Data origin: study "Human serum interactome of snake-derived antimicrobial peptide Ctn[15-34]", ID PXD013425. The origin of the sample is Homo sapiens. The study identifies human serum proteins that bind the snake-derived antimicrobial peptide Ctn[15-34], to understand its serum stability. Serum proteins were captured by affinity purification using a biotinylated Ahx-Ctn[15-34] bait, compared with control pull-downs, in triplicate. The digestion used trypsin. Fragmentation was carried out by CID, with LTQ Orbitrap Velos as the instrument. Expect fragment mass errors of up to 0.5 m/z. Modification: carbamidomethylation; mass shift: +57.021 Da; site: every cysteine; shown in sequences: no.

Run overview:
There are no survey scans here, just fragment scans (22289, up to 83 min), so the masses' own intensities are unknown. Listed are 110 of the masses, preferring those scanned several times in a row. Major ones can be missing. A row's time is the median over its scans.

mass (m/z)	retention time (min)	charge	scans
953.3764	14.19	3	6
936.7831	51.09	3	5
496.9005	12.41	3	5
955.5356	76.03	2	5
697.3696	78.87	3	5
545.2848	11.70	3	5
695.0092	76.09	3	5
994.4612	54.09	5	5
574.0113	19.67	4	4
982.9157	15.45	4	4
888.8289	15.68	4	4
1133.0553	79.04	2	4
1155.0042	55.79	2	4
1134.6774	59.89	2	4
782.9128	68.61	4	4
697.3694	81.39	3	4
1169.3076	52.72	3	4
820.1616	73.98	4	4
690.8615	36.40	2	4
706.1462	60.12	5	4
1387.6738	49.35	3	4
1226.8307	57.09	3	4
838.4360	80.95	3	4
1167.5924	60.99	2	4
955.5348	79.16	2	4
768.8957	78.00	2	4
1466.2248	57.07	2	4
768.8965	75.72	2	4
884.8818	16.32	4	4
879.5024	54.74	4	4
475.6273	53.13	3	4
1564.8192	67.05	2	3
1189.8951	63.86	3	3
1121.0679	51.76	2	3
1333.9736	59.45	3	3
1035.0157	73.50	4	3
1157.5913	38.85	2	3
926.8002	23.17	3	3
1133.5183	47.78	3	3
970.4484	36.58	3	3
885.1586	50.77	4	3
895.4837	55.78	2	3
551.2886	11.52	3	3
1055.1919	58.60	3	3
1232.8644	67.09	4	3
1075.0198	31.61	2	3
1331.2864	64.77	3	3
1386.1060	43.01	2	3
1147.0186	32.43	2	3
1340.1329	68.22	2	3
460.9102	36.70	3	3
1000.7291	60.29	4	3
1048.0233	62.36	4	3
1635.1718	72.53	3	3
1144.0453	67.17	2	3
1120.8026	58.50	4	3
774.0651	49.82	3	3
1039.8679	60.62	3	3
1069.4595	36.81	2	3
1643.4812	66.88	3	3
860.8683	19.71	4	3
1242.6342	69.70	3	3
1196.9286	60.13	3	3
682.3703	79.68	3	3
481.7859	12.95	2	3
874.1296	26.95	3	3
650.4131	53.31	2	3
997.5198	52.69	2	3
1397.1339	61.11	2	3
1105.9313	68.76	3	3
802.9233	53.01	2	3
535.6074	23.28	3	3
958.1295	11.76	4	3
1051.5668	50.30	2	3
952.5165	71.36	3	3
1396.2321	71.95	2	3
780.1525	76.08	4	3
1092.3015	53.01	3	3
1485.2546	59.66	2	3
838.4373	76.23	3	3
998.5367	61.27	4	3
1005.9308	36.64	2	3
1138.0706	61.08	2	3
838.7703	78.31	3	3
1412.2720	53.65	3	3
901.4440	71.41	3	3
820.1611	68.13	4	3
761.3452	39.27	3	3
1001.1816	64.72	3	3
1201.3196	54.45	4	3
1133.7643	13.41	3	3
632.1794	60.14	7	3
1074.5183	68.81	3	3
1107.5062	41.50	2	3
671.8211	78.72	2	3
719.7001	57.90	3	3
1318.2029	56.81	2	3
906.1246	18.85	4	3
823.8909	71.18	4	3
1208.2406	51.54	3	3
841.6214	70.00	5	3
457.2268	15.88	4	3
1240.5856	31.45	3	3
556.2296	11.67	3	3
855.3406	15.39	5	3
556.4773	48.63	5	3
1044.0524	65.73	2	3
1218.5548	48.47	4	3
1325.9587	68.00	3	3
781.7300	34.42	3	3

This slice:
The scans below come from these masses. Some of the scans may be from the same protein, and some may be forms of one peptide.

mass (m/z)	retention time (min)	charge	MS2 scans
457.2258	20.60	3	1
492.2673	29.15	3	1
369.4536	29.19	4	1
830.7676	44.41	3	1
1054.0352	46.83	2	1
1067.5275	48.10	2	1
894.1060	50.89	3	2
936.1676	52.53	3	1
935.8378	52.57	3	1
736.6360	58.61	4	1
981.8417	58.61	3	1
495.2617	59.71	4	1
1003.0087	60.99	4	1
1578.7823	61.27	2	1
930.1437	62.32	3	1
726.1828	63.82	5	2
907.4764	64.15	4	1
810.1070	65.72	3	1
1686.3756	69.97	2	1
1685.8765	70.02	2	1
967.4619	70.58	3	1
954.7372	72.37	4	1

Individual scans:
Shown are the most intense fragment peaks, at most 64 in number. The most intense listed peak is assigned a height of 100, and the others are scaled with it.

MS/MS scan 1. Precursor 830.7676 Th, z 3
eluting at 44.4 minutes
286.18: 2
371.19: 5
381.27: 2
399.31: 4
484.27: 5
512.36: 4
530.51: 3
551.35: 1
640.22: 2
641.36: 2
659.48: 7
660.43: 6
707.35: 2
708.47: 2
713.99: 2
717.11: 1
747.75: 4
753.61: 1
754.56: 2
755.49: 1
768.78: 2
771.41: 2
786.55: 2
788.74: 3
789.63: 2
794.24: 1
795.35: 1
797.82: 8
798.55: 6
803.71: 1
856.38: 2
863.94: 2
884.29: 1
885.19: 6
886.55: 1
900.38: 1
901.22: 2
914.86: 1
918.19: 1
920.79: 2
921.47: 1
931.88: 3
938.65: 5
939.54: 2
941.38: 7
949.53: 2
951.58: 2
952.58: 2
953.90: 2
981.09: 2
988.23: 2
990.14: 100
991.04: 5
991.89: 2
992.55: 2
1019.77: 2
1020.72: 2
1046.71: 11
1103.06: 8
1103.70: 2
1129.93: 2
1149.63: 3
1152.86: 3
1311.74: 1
Peaks accounted for:
y4: 530.51
y5 +E: 659.48
y16(2+): 885.19
y17(2+) +L: 941.38
y18(2+) +P: 990.14
y20(2+) +LI: 1103.06
y21(2+) +V: 1152.86
b4: 399.31
y5-H2O: 641.36
b22-H2O(2+): 1149.63
y19(2+) or b11-H2O: 1046.71
Peptide candidates:
* SVVLIPLGAVDDGEHSQNEKINR	0.99

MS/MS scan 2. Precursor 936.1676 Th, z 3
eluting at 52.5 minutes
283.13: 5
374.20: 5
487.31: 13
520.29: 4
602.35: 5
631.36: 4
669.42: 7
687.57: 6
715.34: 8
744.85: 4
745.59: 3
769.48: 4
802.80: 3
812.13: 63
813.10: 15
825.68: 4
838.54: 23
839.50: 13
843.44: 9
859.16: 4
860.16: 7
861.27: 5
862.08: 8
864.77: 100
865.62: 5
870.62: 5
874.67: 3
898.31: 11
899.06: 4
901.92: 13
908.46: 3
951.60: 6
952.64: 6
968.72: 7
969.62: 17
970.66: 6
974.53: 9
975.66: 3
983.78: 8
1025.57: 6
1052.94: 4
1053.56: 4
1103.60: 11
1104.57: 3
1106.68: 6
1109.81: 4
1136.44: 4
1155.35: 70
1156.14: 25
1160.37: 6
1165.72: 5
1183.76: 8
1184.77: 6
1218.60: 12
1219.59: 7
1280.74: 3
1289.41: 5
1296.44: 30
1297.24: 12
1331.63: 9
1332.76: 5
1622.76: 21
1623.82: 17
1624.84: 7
Peaks accounted for:
y3 +QAR: 374.20
y4 +I: 487.31
y5 +D: 602.35
y6 +L: 715.34
y7 +Q: 843.44
y8 +M: 974.53
y9 +E: 1103.60
y10 +D: 1218.60
y11 +L: 1331.63
y14 +PGH: 1622.76
y14(2+): 812.13
y17(2+) +LTV: 968.72
y19(2+) +YI: 1106.68
y20(2+) +P: 1155.35
y23(2+) +PGK: 1296.44
y23(3+): 864.77
y24(3+) +T: 898.31
b8: 870.62
b9 +L: 983.78
b11 +TV: 1183.76
b13(2+) +PG: 669.42
b21(2+): 1160.37
b11-H2O: 1165.72
y8 13C: 975.66
y9 13C: 1104.57
b11 13C: 1184.77
y10 13C: 1219.59
y11 13C: 1332.76
y14 13C: 1623.82
Peptide candidates:
* ITPGKPYILTVPGHLDEMQLDIQAR picked at isotope +1	0.75

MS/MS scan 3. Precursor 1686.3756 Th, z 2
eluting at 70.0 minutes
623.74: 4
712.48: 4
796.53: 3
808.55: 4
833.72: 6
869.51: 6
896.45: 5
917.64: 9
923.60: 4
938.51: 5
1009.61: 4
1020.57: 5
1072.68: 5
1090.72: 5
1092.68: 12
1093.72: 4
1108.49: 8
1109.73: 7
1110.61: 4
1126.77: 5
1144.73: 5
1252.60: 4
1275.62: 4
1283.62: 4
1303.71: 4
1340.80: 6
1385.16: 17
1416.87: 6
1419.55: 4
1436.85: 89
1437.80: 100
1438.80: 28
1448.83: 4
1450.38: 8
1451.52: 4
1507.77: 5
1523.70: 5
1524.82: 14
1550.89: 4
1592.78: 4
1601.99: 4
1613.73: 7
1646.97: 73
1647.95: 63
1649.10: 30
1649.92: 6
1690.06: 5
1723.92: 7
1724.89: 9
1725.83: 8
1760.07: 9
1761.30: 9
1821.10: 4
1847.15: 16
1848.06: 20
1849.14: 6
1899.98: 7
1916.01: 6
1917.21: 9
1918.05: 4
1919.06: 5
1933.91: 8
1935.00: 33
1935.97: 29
Peaks accounted for:
y9: 917.64
y14: 1436.85
y16 +PI: 1646.97
y17 +L: 1760.07
y18 +S: 1847.15
y27(2+): 1385.16
y28(2+) +M: 1450.38
b15: 1524.82
b17 +SL: 1724.89
b19 +PI: 1935.00
b15-NH3: 1507.77
y14 13C: 1437.80
y16 13C: 1647.95
b17 13C: 1725.83
y18 13C: 1848.06
b19 13C: 1935.97
Peptide candidates:
* VASVDMGPQQLPDGQ(deam)SLPIPPVILAELGSDPTK picked at isotope +1	0.75

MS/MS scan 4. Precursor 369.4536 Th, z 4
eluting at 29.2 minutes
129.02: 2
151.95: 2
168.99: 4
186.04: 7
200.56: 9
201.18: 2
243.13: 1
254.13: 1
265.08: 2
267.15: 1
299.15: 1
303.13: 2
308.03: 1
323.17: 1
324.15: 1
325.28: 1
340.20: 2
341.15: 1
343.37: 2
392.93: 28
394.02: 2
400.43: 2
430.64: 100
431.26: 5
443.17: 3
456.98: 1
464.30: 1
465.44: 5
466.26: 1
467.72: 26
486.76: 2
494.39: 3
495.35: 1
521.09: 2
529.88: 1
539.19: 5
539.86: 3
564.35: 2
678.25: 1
Peaks accounted for:
y3(2+) +PKR: 200.56
y8(2+): 539.19
y9(3+) +V: 392.93
y10(3+) +I: 430.64
b2 +GQ: 186.04
b2-NH3: 168.99
y11-NH3(3+) or y11-H2O(3+): 467.72
Peptide candidates:
* GQIVFMNREPKR	0.99

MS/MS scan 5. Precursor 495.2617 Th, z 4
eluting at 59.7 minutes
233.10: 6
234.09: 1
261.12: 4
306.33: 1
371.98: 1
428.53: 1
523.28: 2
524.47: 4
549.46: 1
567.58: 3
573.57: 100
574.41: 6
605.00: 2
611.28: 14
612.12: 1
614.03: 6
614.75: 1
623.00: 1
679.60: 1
Peaks accounted for:
y4: 611.28
y9(2+): 614.03
y12(3+) +DTK: 524.47
y13(3+) +F: 573.57
b2 +FL: 261.12
a2: 233.10
y4 13C: 612.12
Peptide candidates:
* FLFDTKEEILMHLWR	0.99

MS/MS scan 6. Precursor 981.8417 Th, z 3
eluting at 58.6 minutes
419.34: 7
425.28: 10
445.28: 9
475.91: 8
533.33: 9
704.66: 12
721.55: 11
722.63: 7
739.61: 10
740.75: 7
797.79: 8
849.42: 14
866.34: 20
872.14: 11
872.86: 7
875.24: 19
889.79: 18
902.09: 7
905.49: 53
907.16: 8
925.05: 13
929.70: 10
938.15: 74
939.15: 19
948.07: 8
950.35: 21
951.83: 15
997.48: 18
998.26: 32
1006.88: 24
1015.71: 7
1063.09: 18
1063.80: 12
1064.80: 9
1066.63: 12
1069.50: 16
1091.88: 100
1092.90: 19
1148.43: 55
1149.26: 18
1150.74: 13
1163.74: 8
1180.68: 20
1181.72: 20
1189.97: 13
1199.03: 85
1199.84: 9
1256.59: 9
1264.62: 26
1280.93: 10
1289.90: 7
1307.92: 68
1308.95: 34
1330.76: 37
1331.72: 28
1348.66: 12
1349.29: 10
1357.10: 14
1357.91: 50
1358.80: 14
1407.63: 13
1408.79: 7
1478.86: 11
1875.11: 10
Peaks accounted for:
y4: 445.28
y6 +YL: 721.55
y7 +Q: 849.42
y7(2+): 425.28
y8 +T: 950.35
y8(2+): 475.91
y9(2+) +D: 533.33
y10 +D: 1180.68
y12 +NI: 1407.63
y13 +A: 1478.86
y15(2+) +WI: 889.79
y16 +P: 1875.11
y16(2+): 938.15
y17(2+) +H: 1006.88
y18(2+) +L: 1063.09
y19(2+) +G: 1091.88
y20(2+) +L: 1148.43
y21(2+) +T: 1199.03
y22(2+) +M: 1264.62
y23(2+) +S: 1307.92
y23(3+): 872.14
y24(2+) +V: 1357.10
y24(3+): 905.49
b10: 1069.50
b18(2+) or y17-H2O(2+): 997.48
y12 13C: 1408.79
Peptide candidates:
* MVVSMTLGLHPWIANIDDTQYLAAKR	0.99

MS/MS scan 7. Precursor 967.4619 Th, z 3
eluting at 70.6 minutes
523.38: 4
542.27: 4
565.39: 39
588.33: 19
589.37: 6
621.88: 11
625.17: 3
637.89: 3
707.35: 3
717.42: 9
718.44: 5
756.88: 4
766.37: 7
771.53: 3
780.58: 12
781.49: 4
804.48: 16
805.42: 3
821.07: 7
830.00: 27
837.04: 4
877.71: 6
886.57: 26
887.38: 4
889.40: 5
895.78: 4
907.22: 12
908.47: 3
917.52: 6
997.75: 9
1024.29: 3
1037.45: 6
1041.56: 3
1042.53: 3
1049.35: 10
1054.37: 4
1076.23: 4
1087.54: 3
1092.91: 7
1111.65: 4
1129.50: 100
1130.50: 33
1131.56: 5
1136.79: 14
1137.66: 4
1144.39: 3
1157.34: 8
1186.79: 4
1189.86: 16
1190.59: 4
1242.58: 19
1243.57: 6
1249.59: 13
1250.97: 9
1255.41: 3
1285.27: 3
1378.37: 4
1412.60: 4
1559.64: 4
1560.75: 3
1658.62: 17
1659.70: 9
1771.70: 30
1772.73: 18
Peaks accounted for:
y5: 588.33
y6 +E: 717.42
y7 +S: 804.48
y8 +I: 917.52
y10 +PD: 1129.50
y10(2+): 565.39
y11 +I: 1242.58
y11(2+): 621.88
y17(2+): 997.75
y21(2+): 1189.86
b6: 707.35
b8 +SI: 907.22
b9 +F: 1054.37
b12 +QDD: 1412.60
b13 +F: 1559.64
b13(2+): 780.58
b14 +V: 1658.62
b14(2+): 830.00
b15 +I: 1771.70
b15(2+): 886.57
b18(2+) +PDI: 1049.35
b8-H2O: 889.40
y5 13C: 589.37
y6 13C: 718.44
y7 13C: 805.42
y10 13C: 1130.50
y11 13C: 1243.57
b13 13C: 1560.75
b14 13C: 1659.70
b15 13C: 1772.73
Peptide candidates:
* EVYMPSSIFQDDFVIPDISEPGTWK	0.99

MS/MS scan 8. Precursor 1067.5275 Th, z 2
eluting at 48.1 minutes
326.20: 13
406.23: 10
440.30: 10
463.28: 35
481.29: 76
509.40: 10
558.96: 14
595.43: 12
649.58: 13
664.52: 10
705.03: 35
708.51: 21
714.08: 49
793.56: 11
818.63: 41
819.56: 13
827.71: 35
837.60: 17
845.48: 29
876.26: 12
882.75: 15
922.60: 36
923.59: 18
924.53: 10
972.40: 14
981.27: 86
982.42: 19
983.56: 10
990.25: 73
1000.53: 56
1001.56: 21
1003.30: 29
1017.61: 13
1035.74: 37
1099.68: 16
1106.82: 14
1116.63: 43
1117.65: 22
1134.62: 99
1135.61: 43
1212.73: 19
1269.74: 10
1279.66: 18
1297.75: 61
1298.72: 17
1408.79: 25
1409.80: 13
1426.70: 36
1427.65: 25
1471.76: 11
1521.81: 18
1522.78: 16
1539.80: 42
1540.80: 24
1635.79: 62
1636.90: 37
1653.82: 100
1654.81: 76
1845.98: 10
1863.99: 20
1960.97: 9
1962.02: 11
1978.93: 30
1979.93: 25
Peaks accounted for:
y4: 481.29
y5 +N: 595.43
y6 +L: 708.51
y7 +E: 837.60
y8 +Y: 1000.53
y9 +V: 1099.68
y10 +L: 1212.73
y14(2+): 882.75
y17(2+) +GAI: 1003.30
b6: 664.52
b7 +E: 793.56
b8 +E: 922.60
b10 +LV: 1134.62
b11 +Y: 1297.75
b11(2+): 649.58
b12 +E: 1426.70
b12(2+): 714.08
b13 +L: 1539.80
b14 +N: 1653.82
b14(2+): 827.71
b15(2+) +P: 876.26
b16 +L: 1863.99
b17 +D: 1978.93
b17(2+): 990.25
y4-H2O: 463.28
b9-H2O: 1017.61
b10-H2O: 1116.63
b11-H2O: 1279.66
b12-H2O: 1408.79
b13-H2O: 1521.81
b14-H2O: 1635.79
b16-H2O: 1845.98
b17-H2O: 1960.97
a11: 1269.74
b8 13C: 923.59
y8 13C: 1001.56
b10 13C: 1135.61
b11 13C: 1298.72
b12-H2O 13C: 1409.80
b12 13C: 1427.65
b13 13C: 1540.80
b14-H2O 13C: 1636.90
b14 13C: 1654.81
b17 13C: 1979.93
Peptide candidates:
* EGAIHREELVYELNPLDH	0.99

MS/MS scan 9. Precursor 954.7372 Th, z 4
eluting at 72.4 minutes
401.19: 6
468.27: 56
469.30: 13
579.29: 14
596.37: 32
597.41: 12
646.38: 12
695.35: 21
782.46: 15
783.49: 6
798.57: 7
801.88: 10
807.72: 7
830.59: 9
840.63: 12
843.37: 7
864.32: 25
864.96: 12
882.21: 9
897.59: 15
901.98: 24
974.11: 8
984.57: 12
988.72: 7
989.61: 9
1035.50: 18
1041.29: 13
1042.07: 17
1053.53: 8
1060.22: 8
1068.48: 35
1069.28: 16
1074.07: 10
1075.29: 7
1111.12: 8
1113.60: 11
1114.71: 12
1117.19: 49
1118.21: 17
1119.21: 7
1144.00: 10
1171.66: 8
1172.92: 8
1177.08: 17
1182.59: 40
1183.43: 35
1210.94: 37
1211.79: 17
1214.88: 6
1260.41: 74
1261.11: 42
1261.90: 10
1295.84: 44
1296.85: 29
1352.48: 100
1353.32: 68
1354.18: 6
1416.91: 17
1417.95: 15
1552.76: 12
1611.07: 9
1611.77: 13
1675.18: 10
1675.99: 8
Peaks accounted for:
y4: 468.27
y5 +Q: 596.37
y6 +V: 695.35
y7 +S: 782.46
y8 +D: 897.59
y9 +S: 984.57
y10 +E: 1113.60
b14(2+): 882.21
b17(2+) +TLK: 1053.53
b19(2+) +EW: 1210.94
b19(3+): 807.72
b20(2+) +V: 1260.41
b20(3+): 840.63
b21(2+) +A: 1295.84
b21(3+): 864.32
b22(2+) +I: 1352.48
b22(3+): 901.98
b23(2+) +E: 1416.91
b26(3+) +SDS: 1041.29
b27(2+) +V: 1611.07
b28(2+) +Q: 1675.18
b28(3+): 1117.19
b30(3+) +PV: 1182.59
y5-NH3: 579.29
b24(3+) or y25-H2O(3+): 974.11
y4 13C: 469.30
y5 13C: 597.41
y7 13C: 783.49
Peptide candidates:
* VFQYIDLHQDEFVQTLKEWVAIESDSVQPVPR	0.99

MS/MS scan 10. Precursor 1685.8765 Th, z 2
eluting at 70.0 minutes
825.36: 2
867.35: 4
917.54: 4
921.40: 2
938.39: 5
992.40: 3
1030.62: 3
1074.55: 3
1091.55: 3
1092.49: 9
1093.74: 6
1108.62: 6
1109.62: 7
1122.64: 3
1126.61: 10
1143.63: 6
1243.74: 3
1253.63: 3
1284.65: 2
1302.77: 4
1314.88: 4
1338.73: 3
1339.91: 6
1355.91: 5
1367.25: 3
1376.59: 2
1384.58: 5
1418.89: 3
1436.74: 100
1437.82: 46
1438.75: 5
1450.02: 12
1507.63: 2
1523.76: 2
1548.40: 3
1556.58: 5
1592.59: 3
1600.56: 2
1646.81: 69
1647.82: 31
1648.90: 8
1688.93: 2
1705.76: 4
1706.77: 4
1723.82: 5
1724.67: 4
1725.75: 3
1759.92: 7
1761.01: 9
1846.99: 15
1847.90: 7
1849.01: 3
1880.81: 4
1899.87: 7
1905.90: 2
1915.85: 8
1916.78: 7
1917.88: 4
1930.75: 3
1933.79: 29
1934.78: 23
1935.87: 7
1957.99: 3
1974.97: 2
Peaks accounted for:
y9: 917.54
y10 +L: 1030.62
y11 +I: 1143.63
y14 +PPV: 1436.74
y16 +PI: 1646.81
y17 +L: 1759.92
y18 +S: 1846.99
y19 +Q: 1974.97
y22(2+) +PDG: 1122.64
y28(2+): 1450.02
b11: 1126.61
b13 +PD: 1338.73
b15 +GQ: 1523.76
b17 +SL: 1723.82
b19 +PI: 1933.79
y14-H2O: 1418.89
y19-NH3: 1957.99
b9-H2O: 867.35
b11-H2O: 1108.62
b11-NH3: 1109.62
b16-H2O: 1592.59
b17-H2O: 1705.76
b19-H2O: 1915.85
a19: 1905.90
y14 13C: 1437.82
y16 13C: 1647.82
b17 13C: 1724.67
y17 13C: 1761.01
y18 13C: 1847.90
b19 13C: 1934.78
Peptide candidates:
* VASVDMGPQQLPDGQSLPIPPVILAELGSDPTK picked at isotope +1	0.90

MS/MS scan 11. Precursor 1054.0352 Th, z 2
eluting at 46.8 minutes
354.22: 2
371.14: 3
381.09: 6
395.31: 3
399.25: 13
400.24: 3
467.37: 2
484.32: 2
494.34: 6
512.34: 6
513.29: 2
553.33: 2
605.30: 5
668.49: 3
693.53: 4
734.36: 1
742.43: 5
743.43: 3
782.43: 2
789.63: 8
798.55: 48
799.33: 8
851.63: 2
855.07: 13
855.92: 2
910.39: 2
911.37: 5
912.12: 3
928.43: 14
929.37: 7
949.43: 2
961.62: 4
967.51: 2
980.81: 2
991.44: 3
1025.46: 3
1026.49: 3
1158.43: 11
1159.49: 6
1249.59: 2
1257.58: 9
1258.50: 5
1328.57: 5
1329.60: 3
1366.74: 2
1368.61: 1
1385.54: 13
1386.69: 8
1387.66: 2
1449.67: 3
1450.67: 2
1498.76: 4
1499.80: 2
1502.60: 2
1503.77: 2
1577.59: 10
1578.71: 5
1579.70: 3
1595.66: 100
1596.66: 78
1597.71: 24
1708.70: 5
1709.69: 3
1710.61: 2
Relative to scan 1, the neutral mass is about 383.23 Da lighter. Shared peaks include scan 1's b4. Moved by the same mass, divided by the ion's charge: that scan's y16(2+) to 693.53 (y13(2+) here), y18(2+) to 798.55 (y15(2+) here).
Peaks accounted for:
y5: 605.30
y6 +H: 742.43
y8 +GE: 928.43
y10 +DD: 1158.43
y11 +V: 1257.58
y12 +A: 1328.57
y13 +G: 1385.54
y13(2+): 693.53
y14 +L: 1498.76
y15 +P: 1595.66
y15(2+): 798.55
y16 +I: 1708.70
y16(2+): 855.07
b4: 399.25
b5 +I: 512.34
y9-H2O: 1025.46
y15-H2O: 1577.59
b5-H2O: 494.34
a4: 371.14
b4 13C: 400.24
b5 13C: 513.29
y6 13C: 743.43
y8 13C: 929.37
y10 13C: 1159.49
y11 13C: 1258.50
y12 13C: 1329.60
y13 13C: 1386.69
y14 13C: 1499.80
y15 13C: 1596.66
y16 13C: 1709.69
Peptide candidates:
* SVVLIPLGAVDDGEHSQNEK	0.98

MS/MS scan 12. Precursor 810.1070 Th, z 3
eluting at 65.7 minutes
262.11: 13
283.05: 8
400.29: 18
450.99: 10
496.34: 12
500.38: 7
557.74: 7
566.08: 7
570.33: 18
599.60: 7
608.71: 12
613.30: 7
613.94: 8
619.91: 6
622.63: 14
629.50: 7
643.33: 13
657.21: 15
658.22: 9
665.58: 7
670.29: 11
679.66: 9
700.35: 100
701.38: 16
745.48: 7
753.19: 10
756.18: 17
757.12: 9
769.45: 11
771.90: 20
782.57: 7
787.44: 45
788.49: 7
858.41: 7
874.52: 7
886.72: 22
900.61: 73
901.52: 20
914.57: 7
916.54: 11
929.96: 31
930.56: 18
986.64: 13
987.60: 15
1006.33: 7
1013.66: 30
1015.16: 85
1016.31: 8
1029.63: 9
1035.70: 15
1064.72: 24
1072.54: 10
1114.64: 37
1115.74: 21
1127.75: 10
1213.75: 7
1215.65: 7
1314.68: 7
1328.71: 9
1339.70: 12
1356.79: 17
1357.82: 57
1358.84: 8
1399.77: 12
Peaks accounted for:
y4: 496.34
y5 +F: 643.33
y6 +G: 700.35
y7 +S: 787.44
y8 +L: 900.61
y8(2+): 450.99
y9 +L: 1013.66
y10 +T: 1114.64
y10(2+): 557.74
y11 +V: 1213.75
y12 +D: 1328.71
y13 +A: 1399.77
y17(2+): 886.72
y18(2+) +S: 929.96
y19(2+) +L: 986.64
y20(2+) +G: 1015.16
y21(2+) +V: 1064.72
y23(3+) +GK: 771.90
b4: 400.29
b6 +GL: 570.33
b10: 916.54
b11 +I: 1029.63
b13 +AD: 1215.65
b13(2+): 608.71
b14 +V: 1314.68
b21(2+): 1035.70
b23(2+) +AL: 1127.75
y7-H2O: 769.45
b3-H2O: 283.05
y6 13C: 701.38
y7 13C: 788.49
y8 13C: 901.52
y10 13C: 1115.74
Peptide candidates:
* N(deam)GKVGLSGMAIADVTLLSGFHALR	0.95

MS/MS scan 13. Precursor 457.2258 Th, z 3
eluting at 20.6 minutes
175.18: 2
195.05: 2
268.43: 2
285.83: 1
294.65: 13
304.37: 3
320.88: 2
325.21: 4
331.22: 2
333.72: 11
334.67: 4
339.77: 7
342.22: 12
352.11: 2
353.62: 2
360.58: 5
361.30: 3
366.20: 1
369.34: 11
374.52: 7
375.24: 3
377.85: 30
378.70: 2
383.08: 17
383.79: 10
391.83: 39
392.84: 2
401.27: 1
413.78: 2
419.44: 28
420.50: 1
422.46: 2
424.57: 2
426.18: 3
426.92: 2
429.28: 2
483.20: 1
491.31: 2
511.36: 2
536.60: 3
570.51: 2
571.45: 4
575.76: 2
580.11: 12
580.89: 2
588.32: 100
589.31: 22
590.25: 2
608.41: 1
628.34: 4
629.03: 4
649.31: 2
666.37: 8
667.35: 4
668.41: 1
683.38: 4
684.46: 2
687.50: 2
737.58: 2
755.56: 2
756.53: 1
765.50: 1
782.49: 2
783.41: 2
Peaks accounted for:
y3 +SPK: 331.22
y5 +PC: 588.32
y5(2+): 294.65
y10(2+): 580.11
y11(2+) +P: 628.34
y11(3+): 419.44
b6: 683.38
b6(2+): 342.22
b7(2+) +V: 391.83
b7-H2O(2+) or b7-NH3(2+): 383.08
y5 13C: 589.31
b6 13C: 684.46
Peptide candidates:
* NPSRNNVPCSPK	0.99

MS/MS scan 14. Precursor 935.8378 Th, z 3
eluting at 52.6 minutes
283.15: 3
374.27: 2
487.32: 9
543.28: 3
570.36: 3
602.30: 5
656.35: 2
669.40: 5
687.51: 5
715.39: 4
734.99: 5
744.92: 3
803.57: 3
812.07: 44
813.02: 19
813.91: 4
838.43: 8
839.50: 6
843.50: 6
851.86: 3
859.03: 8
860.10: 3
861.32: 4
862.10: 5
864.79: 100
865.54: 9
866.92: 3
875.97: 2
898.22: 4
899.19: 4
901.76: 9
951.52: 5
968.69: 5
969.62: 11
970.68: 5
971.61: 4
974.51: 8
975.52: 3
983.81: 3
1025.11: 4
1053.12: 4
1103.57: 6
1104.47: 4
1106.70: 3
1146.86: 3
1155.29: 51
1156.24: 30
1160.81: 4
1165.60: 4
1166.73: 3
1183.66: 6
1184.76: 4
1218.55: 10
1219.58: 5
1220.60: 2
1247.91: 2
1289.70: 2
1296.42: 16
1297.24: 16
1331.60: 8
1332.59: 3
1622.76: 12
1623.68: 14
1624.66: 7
Peaks accounted for:
y3 +QAR: 374.27
y4 +I: 487.32
y5 +D: 602.30
y6 +L: 715.39
y7 +Q: 843.50
y8 +M: 974.51
y9 +E: 1103.57
y10 +D: 1218.55
y11 +L: 1331.60
y12(2+) +H: 734.99
y14 +PG: 1622.76
y14(2+): 812.07
y17(2+) +LTV: 968.69
y18(2+) +I: 1025.11
y19(2+) +Y: 1106.70
y20(2+) +P: 1155.29
y23(2+) +PGK: 1296.42
y23(3+): 864.79
b11: 1183.66
b13(2+) +PG: 669.40
b11-H2O: 1165.60
y8 13C: 975.52
y9 13C: 1104.47
b11 13C: 1184.76
y10 13C: 1219.58
y11 13C: 1332.59
y14 13C: 1623.68
Peptide candidates:
* ITPGKPYILTVPGHLDEMQLDIQAR	0.99

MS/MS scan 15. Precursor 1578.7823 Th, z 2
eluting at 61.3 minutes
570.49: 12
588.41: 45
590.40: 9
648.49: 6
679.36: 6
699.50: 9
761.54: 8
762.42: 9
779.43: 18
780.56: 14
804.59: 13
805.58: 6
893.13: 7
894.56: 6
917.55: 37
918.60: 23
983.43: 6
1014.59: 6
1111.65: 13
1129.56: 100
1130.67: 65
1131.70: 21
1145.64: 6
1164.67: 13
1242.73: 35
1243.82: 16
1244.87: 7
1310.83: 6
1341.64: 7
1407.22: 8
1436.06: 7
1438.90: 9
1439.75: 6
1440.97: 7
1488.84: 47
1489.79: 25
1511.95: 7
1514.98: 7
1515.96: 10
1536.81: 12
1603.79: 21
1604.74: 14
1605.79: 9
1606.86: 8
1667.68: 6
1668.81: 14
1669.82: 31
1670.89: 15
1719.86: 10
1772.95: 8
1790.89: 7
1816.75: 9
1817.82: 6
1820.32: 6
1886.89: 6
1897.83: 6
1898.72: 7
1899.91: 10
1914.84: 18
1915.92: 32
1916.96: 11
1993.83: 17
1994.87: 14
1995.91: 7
Compared with scan 7, the neutral mass is about 256.19 Da heavier. Recurring here: that scan's y5, y7, y8, y10 and y11. Moved by the same mass: that scan's b9 to 1310.83 (b11 here), b12 to 1668.81 (b14 here), b14 to 1914.84 (b16 here).
Peaks accounted for:
y5: 588.41
y7 +SE: 804.59
y8 +I: 917.55
y10 +PD: 1129.56
y11 +I: 1242.73
y12 +V: 1341.64
y13 +F: 1488.84
y14 +D: 1603.79
y17 +FQD: 1993.83
y26(2+): 1514.98
b5: 648.49
b6 +M: 779.43
b11: 1310.83
b12 +Q: 1438.90
b14 +DD: 1668.81
b16 +FV: 1914.84
y6-H2O: 699.50
b6-H2O: 761.54
b6-NH3: 762.42
b10-H2O: 1145.64
b13-NH3: 1536.81
b16-NH3: 1897.83
a16: 1886.89
y10-H2O or b19-H2O(2+): 1111.65
y7 13C: 805.58
y8 13C: 918.60
y10 13C: 1130.67
y11 13C: 1243.82
b12 13C: 1439.75
y13 13C: 1489.79
y14 13C: 1604.74
b16-NH3 13C: 1898.72
y17 13C: 1994.87
Peptide candidates:
* KKEVYMPSSIFQDDFVIPDISEPGTWK	0.99

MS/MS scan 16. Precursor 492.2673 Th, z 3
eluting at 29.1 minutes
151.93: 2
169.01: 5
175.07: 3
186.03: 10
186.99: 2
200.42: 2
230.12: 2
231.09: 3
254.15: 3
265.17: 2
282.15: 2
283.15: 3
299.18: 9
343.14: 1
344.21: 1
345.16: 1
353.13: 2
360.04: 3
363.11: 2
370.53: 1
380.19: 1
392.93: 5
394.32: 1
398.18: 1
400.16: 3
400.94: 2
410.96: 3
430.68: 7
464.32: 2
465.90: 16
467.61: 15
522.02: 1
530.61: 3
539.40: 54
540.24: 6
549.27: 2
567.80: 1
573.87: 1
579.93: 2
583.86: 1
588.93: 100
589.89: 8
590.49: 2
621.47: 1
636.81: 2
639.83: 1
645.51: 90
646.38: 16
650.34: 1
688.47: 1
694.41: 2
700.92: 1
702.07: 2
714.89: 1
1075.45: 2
Same neutral mass as scan 4, in a different charge state and at about the same time. Shared peaks include that scan's b2, y8(2+), y9(3+) and y10(3+).
Peaks accounted for:
y1 +R: 175.07
y7(2+): 465.90
y8(2+) +F: 539.40
y8(3+): 360.04
y9(2+) +V: 588.93
y9(3+): 392.93
y10(2+) +I: 645.51
y10(3+): 430.68
b2 +GQ: 186.03
b3 +I: 299.18
b9: 1075.45
y9-H2O(2+): 579.93
b2-NH3: 169.01
y11-H2O(3+) or y11-NH3(3+): 467.61
Peptide candidates:
* GQIVFMNREPKR	0.90

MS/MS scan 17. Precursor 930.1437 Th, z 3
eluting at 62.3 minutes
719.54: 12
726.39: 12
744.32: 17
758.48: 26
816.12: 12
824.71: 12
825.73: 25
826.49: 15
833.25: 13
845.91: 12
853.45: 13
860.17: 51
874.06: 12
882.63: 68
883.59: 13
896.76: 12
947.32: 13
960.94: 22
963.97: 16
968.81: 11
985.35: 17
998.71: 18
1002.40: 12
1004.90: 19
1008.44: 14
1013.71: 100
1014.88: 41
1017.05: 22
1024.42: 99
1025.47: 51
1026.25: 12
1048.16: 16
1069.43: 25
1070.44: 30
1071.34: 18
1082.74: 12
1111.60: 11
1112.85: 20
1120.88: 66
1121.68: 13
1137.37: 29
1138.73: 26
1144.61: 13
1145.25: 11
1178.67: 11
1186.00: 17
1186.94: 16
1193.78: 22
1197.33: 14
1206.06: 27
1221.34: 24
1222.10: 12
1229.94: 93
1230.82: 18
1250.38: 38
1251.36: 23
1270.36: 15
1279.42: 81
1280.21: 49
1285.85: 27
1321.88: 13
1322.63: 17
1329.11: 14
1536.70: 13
Peaks accounted for:
y9: 1024.42
y10 +I: 1137.37
y12 +AN: 1322.63
y15(2+) +PWI: 860.17
y18(2+) +GLH: 1013.71
y19(2+) +L: 1070.44
y20(2+) +T: 1120.88
y21(2+) +M: 1186.00
y22(2+) +S: 1229.94
y23(2+) +V: 1279.42
b10: 1069.43
b14: 1536.70
b15(2+) +N: 825.73
b16(2+) +I: 882.63
b19(2+) +DDT: 1048.16
b21(2+) +QY: 1193.78
b22(2+) +L: 1250.38
b23(2+) +A: 1285.85
b7-H2O: 744.32
y9 13C: 1025.47
Peptide candidates:
* MVVSMTLGLHPWIANIDDTQYLAAK picked at isotope +1	0.75
* MVVSMTLGLHPWIANIDDTQ(deam)YLAAK	0.10

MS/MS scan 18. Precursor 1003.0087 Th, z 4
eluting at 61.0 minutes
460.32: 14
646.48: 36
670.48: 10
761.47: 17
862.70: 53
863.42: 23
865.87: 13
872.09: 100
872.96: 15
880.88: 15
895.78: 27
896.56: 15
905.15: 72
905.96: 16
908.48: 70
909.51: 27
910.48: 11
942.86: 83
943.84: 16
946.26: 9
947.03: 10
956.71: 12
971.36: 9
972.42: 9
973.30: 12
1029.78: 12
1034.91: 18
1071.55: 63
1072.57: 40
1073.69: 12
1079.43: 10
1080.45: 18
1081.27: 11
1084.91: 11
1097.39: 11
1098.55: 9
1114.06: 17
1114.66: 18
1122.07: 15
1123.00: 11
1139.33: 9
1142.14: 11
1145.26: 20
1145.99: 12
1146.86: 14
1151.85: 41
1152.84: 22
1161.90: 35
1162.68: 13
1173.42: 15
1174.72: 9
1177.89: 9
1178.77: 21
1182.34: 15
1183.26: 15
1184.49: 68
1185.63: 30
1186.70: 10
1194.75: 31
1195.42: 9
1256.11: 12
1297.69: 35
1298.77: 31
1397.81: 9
Peaks accounted for:
y4: 460.32
y6 +SV: 646.48
y7 +D: 761.47
y8 +F: 908.48
y9 +Y: 1071.55
y10 +L: 1184.49
y11 +L: 1297.69
y30(3+): 1151.85
y31(3+) +K: 1194.75
b6: 670.48
b20(2+): 1161.90
b23(3+) +GPH: 872.09
b24(3+) +V: 905.15
b25(3+) +L: 942.86
b19(2+) or y19(2+): 1097.39
y8 13C: 909.51
y9 13C: 1072.57
y10 13C: 1185.63
y11 13C: 1298.77
Peptide candidates:
* ADLEKLTSLSDRYVSHFETEGPHVLLYFDSVPTSR	0.90

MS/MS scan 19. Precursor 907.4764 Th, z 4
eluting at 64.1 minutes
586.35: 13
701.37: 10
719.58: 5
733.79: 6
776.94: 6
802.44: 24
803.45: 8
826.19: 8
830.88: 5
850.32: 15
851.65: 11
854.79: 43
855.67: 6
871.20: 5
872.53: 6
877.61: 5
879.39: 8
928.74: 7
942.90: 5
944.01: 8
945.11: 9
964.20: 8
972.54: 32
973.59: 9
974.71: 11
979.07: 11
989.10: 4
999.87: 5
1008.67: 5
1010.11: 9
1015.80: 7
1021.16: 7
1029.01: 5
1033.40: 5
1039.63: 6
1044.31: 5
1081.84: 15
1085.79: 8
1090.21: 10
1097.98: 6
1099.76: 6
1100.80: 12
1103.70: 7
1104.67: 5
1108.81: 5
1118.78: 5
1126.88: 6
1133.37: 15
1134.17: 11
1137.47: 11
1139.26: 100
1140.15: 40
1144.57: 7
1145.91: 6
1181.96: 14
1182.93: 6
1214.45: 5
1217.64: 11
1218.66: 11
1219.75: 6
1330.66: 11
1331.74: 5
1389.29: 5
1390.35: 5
Peaks accounted for:
y5: 586.35
y6 +D: 701.37
y7 +T: 802.44
y9 +GI: 972.54
y10 +M: 1103.70
y11 +N: 1217.64
y12 +L: 1330.66
y17(2+): 944.01
y21(2+): 1181.96
y25(2+): 1389.29
y27(3+) +HI: 1010.11
y30(3+) +GQS: 1100.80
y31(3+) +N(deam): 1139.26
b8: 850.32
y19(2+) or y29(3+): 1081.84
y7 13C: 803.45
y9 13C: 973.59
y10 13C: 1104.67
y12 13C: 1331.74
Peptide candidates:
* LVN(deam)GQSHISLSKAEFQDALEKLNMGITDLQGLR	0.75
* LVNGQ(deam)SHISLSKAEFQDALEKLNMGITDLQGLR	0.10

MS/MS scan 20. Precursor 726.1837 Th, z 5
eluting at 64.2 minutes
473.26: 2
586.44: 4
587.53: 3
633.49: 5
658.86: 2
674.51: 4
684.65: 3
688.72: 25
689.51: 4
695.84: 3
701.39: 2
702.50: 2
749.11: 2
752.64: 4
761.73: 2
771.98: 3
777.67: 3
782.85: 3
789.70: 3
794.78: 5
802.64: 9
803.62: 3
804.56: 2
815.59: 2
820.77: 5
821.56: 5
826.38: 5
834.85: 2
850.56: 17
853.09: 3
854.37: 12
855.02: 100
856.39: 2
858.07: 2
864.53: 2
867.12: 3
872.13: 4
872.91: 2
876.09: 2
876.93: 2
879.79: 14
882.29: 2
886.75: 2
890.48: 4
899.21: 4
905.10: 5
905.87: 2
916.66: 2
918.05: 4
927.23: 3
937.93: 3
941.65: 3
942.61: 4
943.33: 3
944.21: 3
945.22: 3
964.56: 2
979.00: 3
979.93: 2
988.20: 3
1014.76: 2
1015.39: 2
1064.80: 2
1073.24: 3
Peaks accounted for:
y5: 586.44
y7 +TD: 802.64
b8: 850.56
y7 13C: 803.62
Peptide candidates:
* LVN(deam)GQSHISLSKAEFQDALEKLNMGITDLQGLR	0.50
* LVNGQSHISLSKAEFQDALEKLN(deam)MGITDLQGLR	0.05
* LVNGQ(deam)SHISLSKAEFQDALEKLNMGITDLQGLR	0.05

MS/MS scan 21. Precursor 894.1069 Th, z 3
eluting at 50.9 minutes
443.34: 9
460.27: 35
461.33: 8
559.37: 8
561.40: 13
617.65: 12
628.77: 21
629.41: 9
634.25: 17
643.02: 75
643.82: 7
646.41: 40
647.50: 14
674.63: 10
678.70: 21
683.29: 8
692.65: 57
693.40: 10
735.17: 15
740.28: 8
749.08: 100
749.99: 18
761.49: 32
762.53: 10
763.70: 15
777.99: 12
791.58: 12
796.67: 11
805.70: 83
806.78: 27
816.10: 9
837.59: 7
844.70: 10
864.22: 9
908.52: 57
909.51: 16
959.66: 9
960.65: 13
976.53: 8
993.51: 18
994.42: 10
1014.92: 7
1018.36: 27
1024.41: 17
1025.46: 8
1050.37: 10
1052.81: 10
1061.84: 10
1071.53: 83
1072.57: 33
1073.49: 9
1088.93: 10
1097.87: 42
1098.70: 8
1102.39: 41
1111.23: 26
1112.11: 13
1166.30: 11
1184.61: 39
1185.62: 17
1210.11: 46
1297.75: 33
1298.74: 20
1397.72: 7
Compared with scan 18, the neutral mass is about 1328.71 Da lighter. The peaks in common include scan 18's y4, y6, y7, y8, y9, y10 and y11.
Peaks accounted for:
y4: 460.27
y5 +V: 559.37
y6 +S: 646.41
y7 +D: 761.49
y8 +F: 908.52
y9 +Y: 1071.53
y10 +L: 1184.61
y11 +L: 1297.75
y14(2+) +PHV: 816.10
y15(2+) +G: 844.70
y17(2+) +TE: 959.66
y18(2+) +E: 1024.41
y19(2+) +F: 1097.87
y20(2+) +H: 1166.30
y20(3+): 777.99
b8: 993.51
b9 +G: 1050.37
b11(2+) +PH: 643.02
b12(2+) +V: 692.65
b13(2+) +L: 749.08
b14(2+) +L: 805.70
b16(2+) +YF: 960.65
b17(2+) +D: 1018.36
b18(2+) +S: 1061.84
b19(2+) +V: 1111.23
y6-NH3: 629.41
y18-H2O(2+): 1014.92
b8-NH3: 976.53
b14-H2O(2+): 796.67
y4 13C: 461.33
y6 13C: 647.50
y7 13C: 762.53
y8 13C: 909.51
b8 13C: 994.42
y9 13C: 1072.57
y10 13C: 1185.62
y11 13C: 1298.74
Peptide candidates:
* YVSHFETEGPHVLLYFDSVPTSR	0.99

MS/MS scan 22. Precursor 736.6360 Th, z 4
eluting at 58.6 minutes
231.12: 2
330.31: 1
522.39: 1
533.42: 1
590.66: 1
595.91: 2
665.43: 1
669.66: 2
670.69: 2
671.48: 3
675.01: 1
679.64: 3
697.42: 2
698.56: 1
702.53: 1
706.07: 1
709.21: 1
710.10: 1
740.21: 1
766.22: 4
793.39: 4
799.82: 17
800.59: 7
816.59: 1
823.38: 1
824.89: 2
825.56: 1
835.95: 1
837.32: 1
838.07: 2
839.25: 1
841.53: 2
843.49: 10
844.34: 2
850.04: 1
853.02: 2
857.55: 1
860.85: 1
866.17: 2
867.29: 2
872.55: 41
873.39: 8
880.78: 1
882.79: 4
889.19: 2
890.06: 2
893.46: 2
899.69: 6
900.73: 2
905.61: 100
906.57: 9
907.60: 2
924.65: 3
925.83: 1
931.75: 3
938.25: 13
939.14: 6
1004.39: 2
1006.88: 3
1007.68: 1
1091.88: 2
Same neutral mass as scan 6, at another charge and at about the same time. Shared peaks include scan 6's y17(2+), y23(3+) and y24(3+).
Peaks accounted for:
y17(2+): 1006.88
y17(3+): 671.48
y21(3+): 799.82
y22(3+) +M: 843.49
y23(3+) +S: 872.55
y24(3+) +V: 905.61
b2 +MV: 231.12
b16(2+): 882.79
y16(2+) or y25(3+): 938.25
Peptide candidates:
* MVVSMTLGLHPWIANIDDTQYLAAKR	0.99

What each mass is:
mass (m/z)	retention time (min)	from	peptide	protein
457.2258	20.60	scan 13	NPSRNNVPCSPK	C4A (or a close relative)
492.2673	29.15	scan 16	GQIVFMNREPKR	C4A (or a close relative)
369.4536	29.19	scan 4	GQIVFMNREPKR	C4A (or a close relative)
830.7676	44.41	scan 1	SVVLIPLGAVDDGEHSQNEKINR	CNDP1
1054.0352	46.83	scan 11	SVVLIPLGAVDDGEHSQNEK	CNDP1
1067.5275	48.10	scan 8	EGAIHREELVYELNPLDH	C4A (or a close relative)
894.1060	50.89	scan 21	YVSHFETEGPHVLLYFDSVPTSR	C4A (or a close relative)
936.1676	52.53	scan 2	ITPGKPYILTVPGHLDEMQLDIQAR picked at isotope +1 (uncertain)	C4A (or a close relative), if the peptide is right
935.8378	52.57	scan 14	ITPGKPYILTVPGHLDEMQLDIQAR	C4A (or a close relative)
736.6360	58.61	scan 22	MVVSMTLGLHPWIANIDDTQYLAAKR	CNDP1
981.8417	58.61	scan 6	MVVSMTLGLHPWIANIDDTQYLAAKR	CNDP1
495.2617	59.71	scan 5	FLFDTKEEILMHLWR	CNDP1
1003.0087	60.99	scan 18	ADLEKLTSLSDRYVSHFETEGPHVLLYFDSVPTSR	C4A (or a close relative)
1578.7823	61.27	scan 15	KKEVYMPSSIFQDDFVIPDISEPGTWK	C4A (or a close relative)
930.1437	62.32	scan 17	MVVSMTLGLHPWIANIDDTQYLAAK picked at isotope +1 (modification uncertain)	CNDP1
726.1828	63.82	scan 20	LVN(deam)GQSHISLSKAEFQDALEKLNMGITDLQGLR (uncertain)	C4A (or a close relative), if the peptide is right
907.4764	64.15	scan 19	LVN(deam)GQSHISLSKAEFQDALEKLNMGITDLQGLR (site uncertain)	C4A (or a close relative)
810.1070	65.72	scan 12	N(deam)GKVGLSGMAIADVTLLSGFHALR	C4A (or a close relative)
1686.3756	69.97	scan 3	VASVDMGPQQLPDGQ(deam)SLPIPPVILAELGSDPTK picked at isotope +1 (uncertain)	CNDP1, if the peptide is right
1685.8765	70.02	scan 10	VASVDMGPQQLPDGQSLPIPPVILAELGSDPTK picked at isotope +1	CNDP1
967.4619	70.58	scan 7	EVYMPSSIFQDDFVIPDISEPGTWK	C4A (or a close relative)
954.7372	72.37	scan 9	VFQYIDLHQDEFVQTLKEWVAIESDSVQPVPR	CNDP1

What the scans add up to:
- Scans 1, 5, 6, 9, 10, 11, 17 and 22: 7 peptides of Beta-Ala-His dipeptidase (CNDP1, Q96KN2). These scans cover residues 38-69, 92-124, 329-343, 407-432 and 464-486 of its 507 residues. Scan 3 may belong here too.
- Scans 4, 7, 8, 12, 13, 14, 15, 16, 18, 19 and 21: 10 peptides of Complement C4-A (C4A, P0C0L4). These scans cover residues 60-71, 188-214, 245-269, 305-337, 513-524, 936-953 and 1475-1533 of its 1744 residues. Each could also come from a close relative. Scans 2 and 20 may belong here too.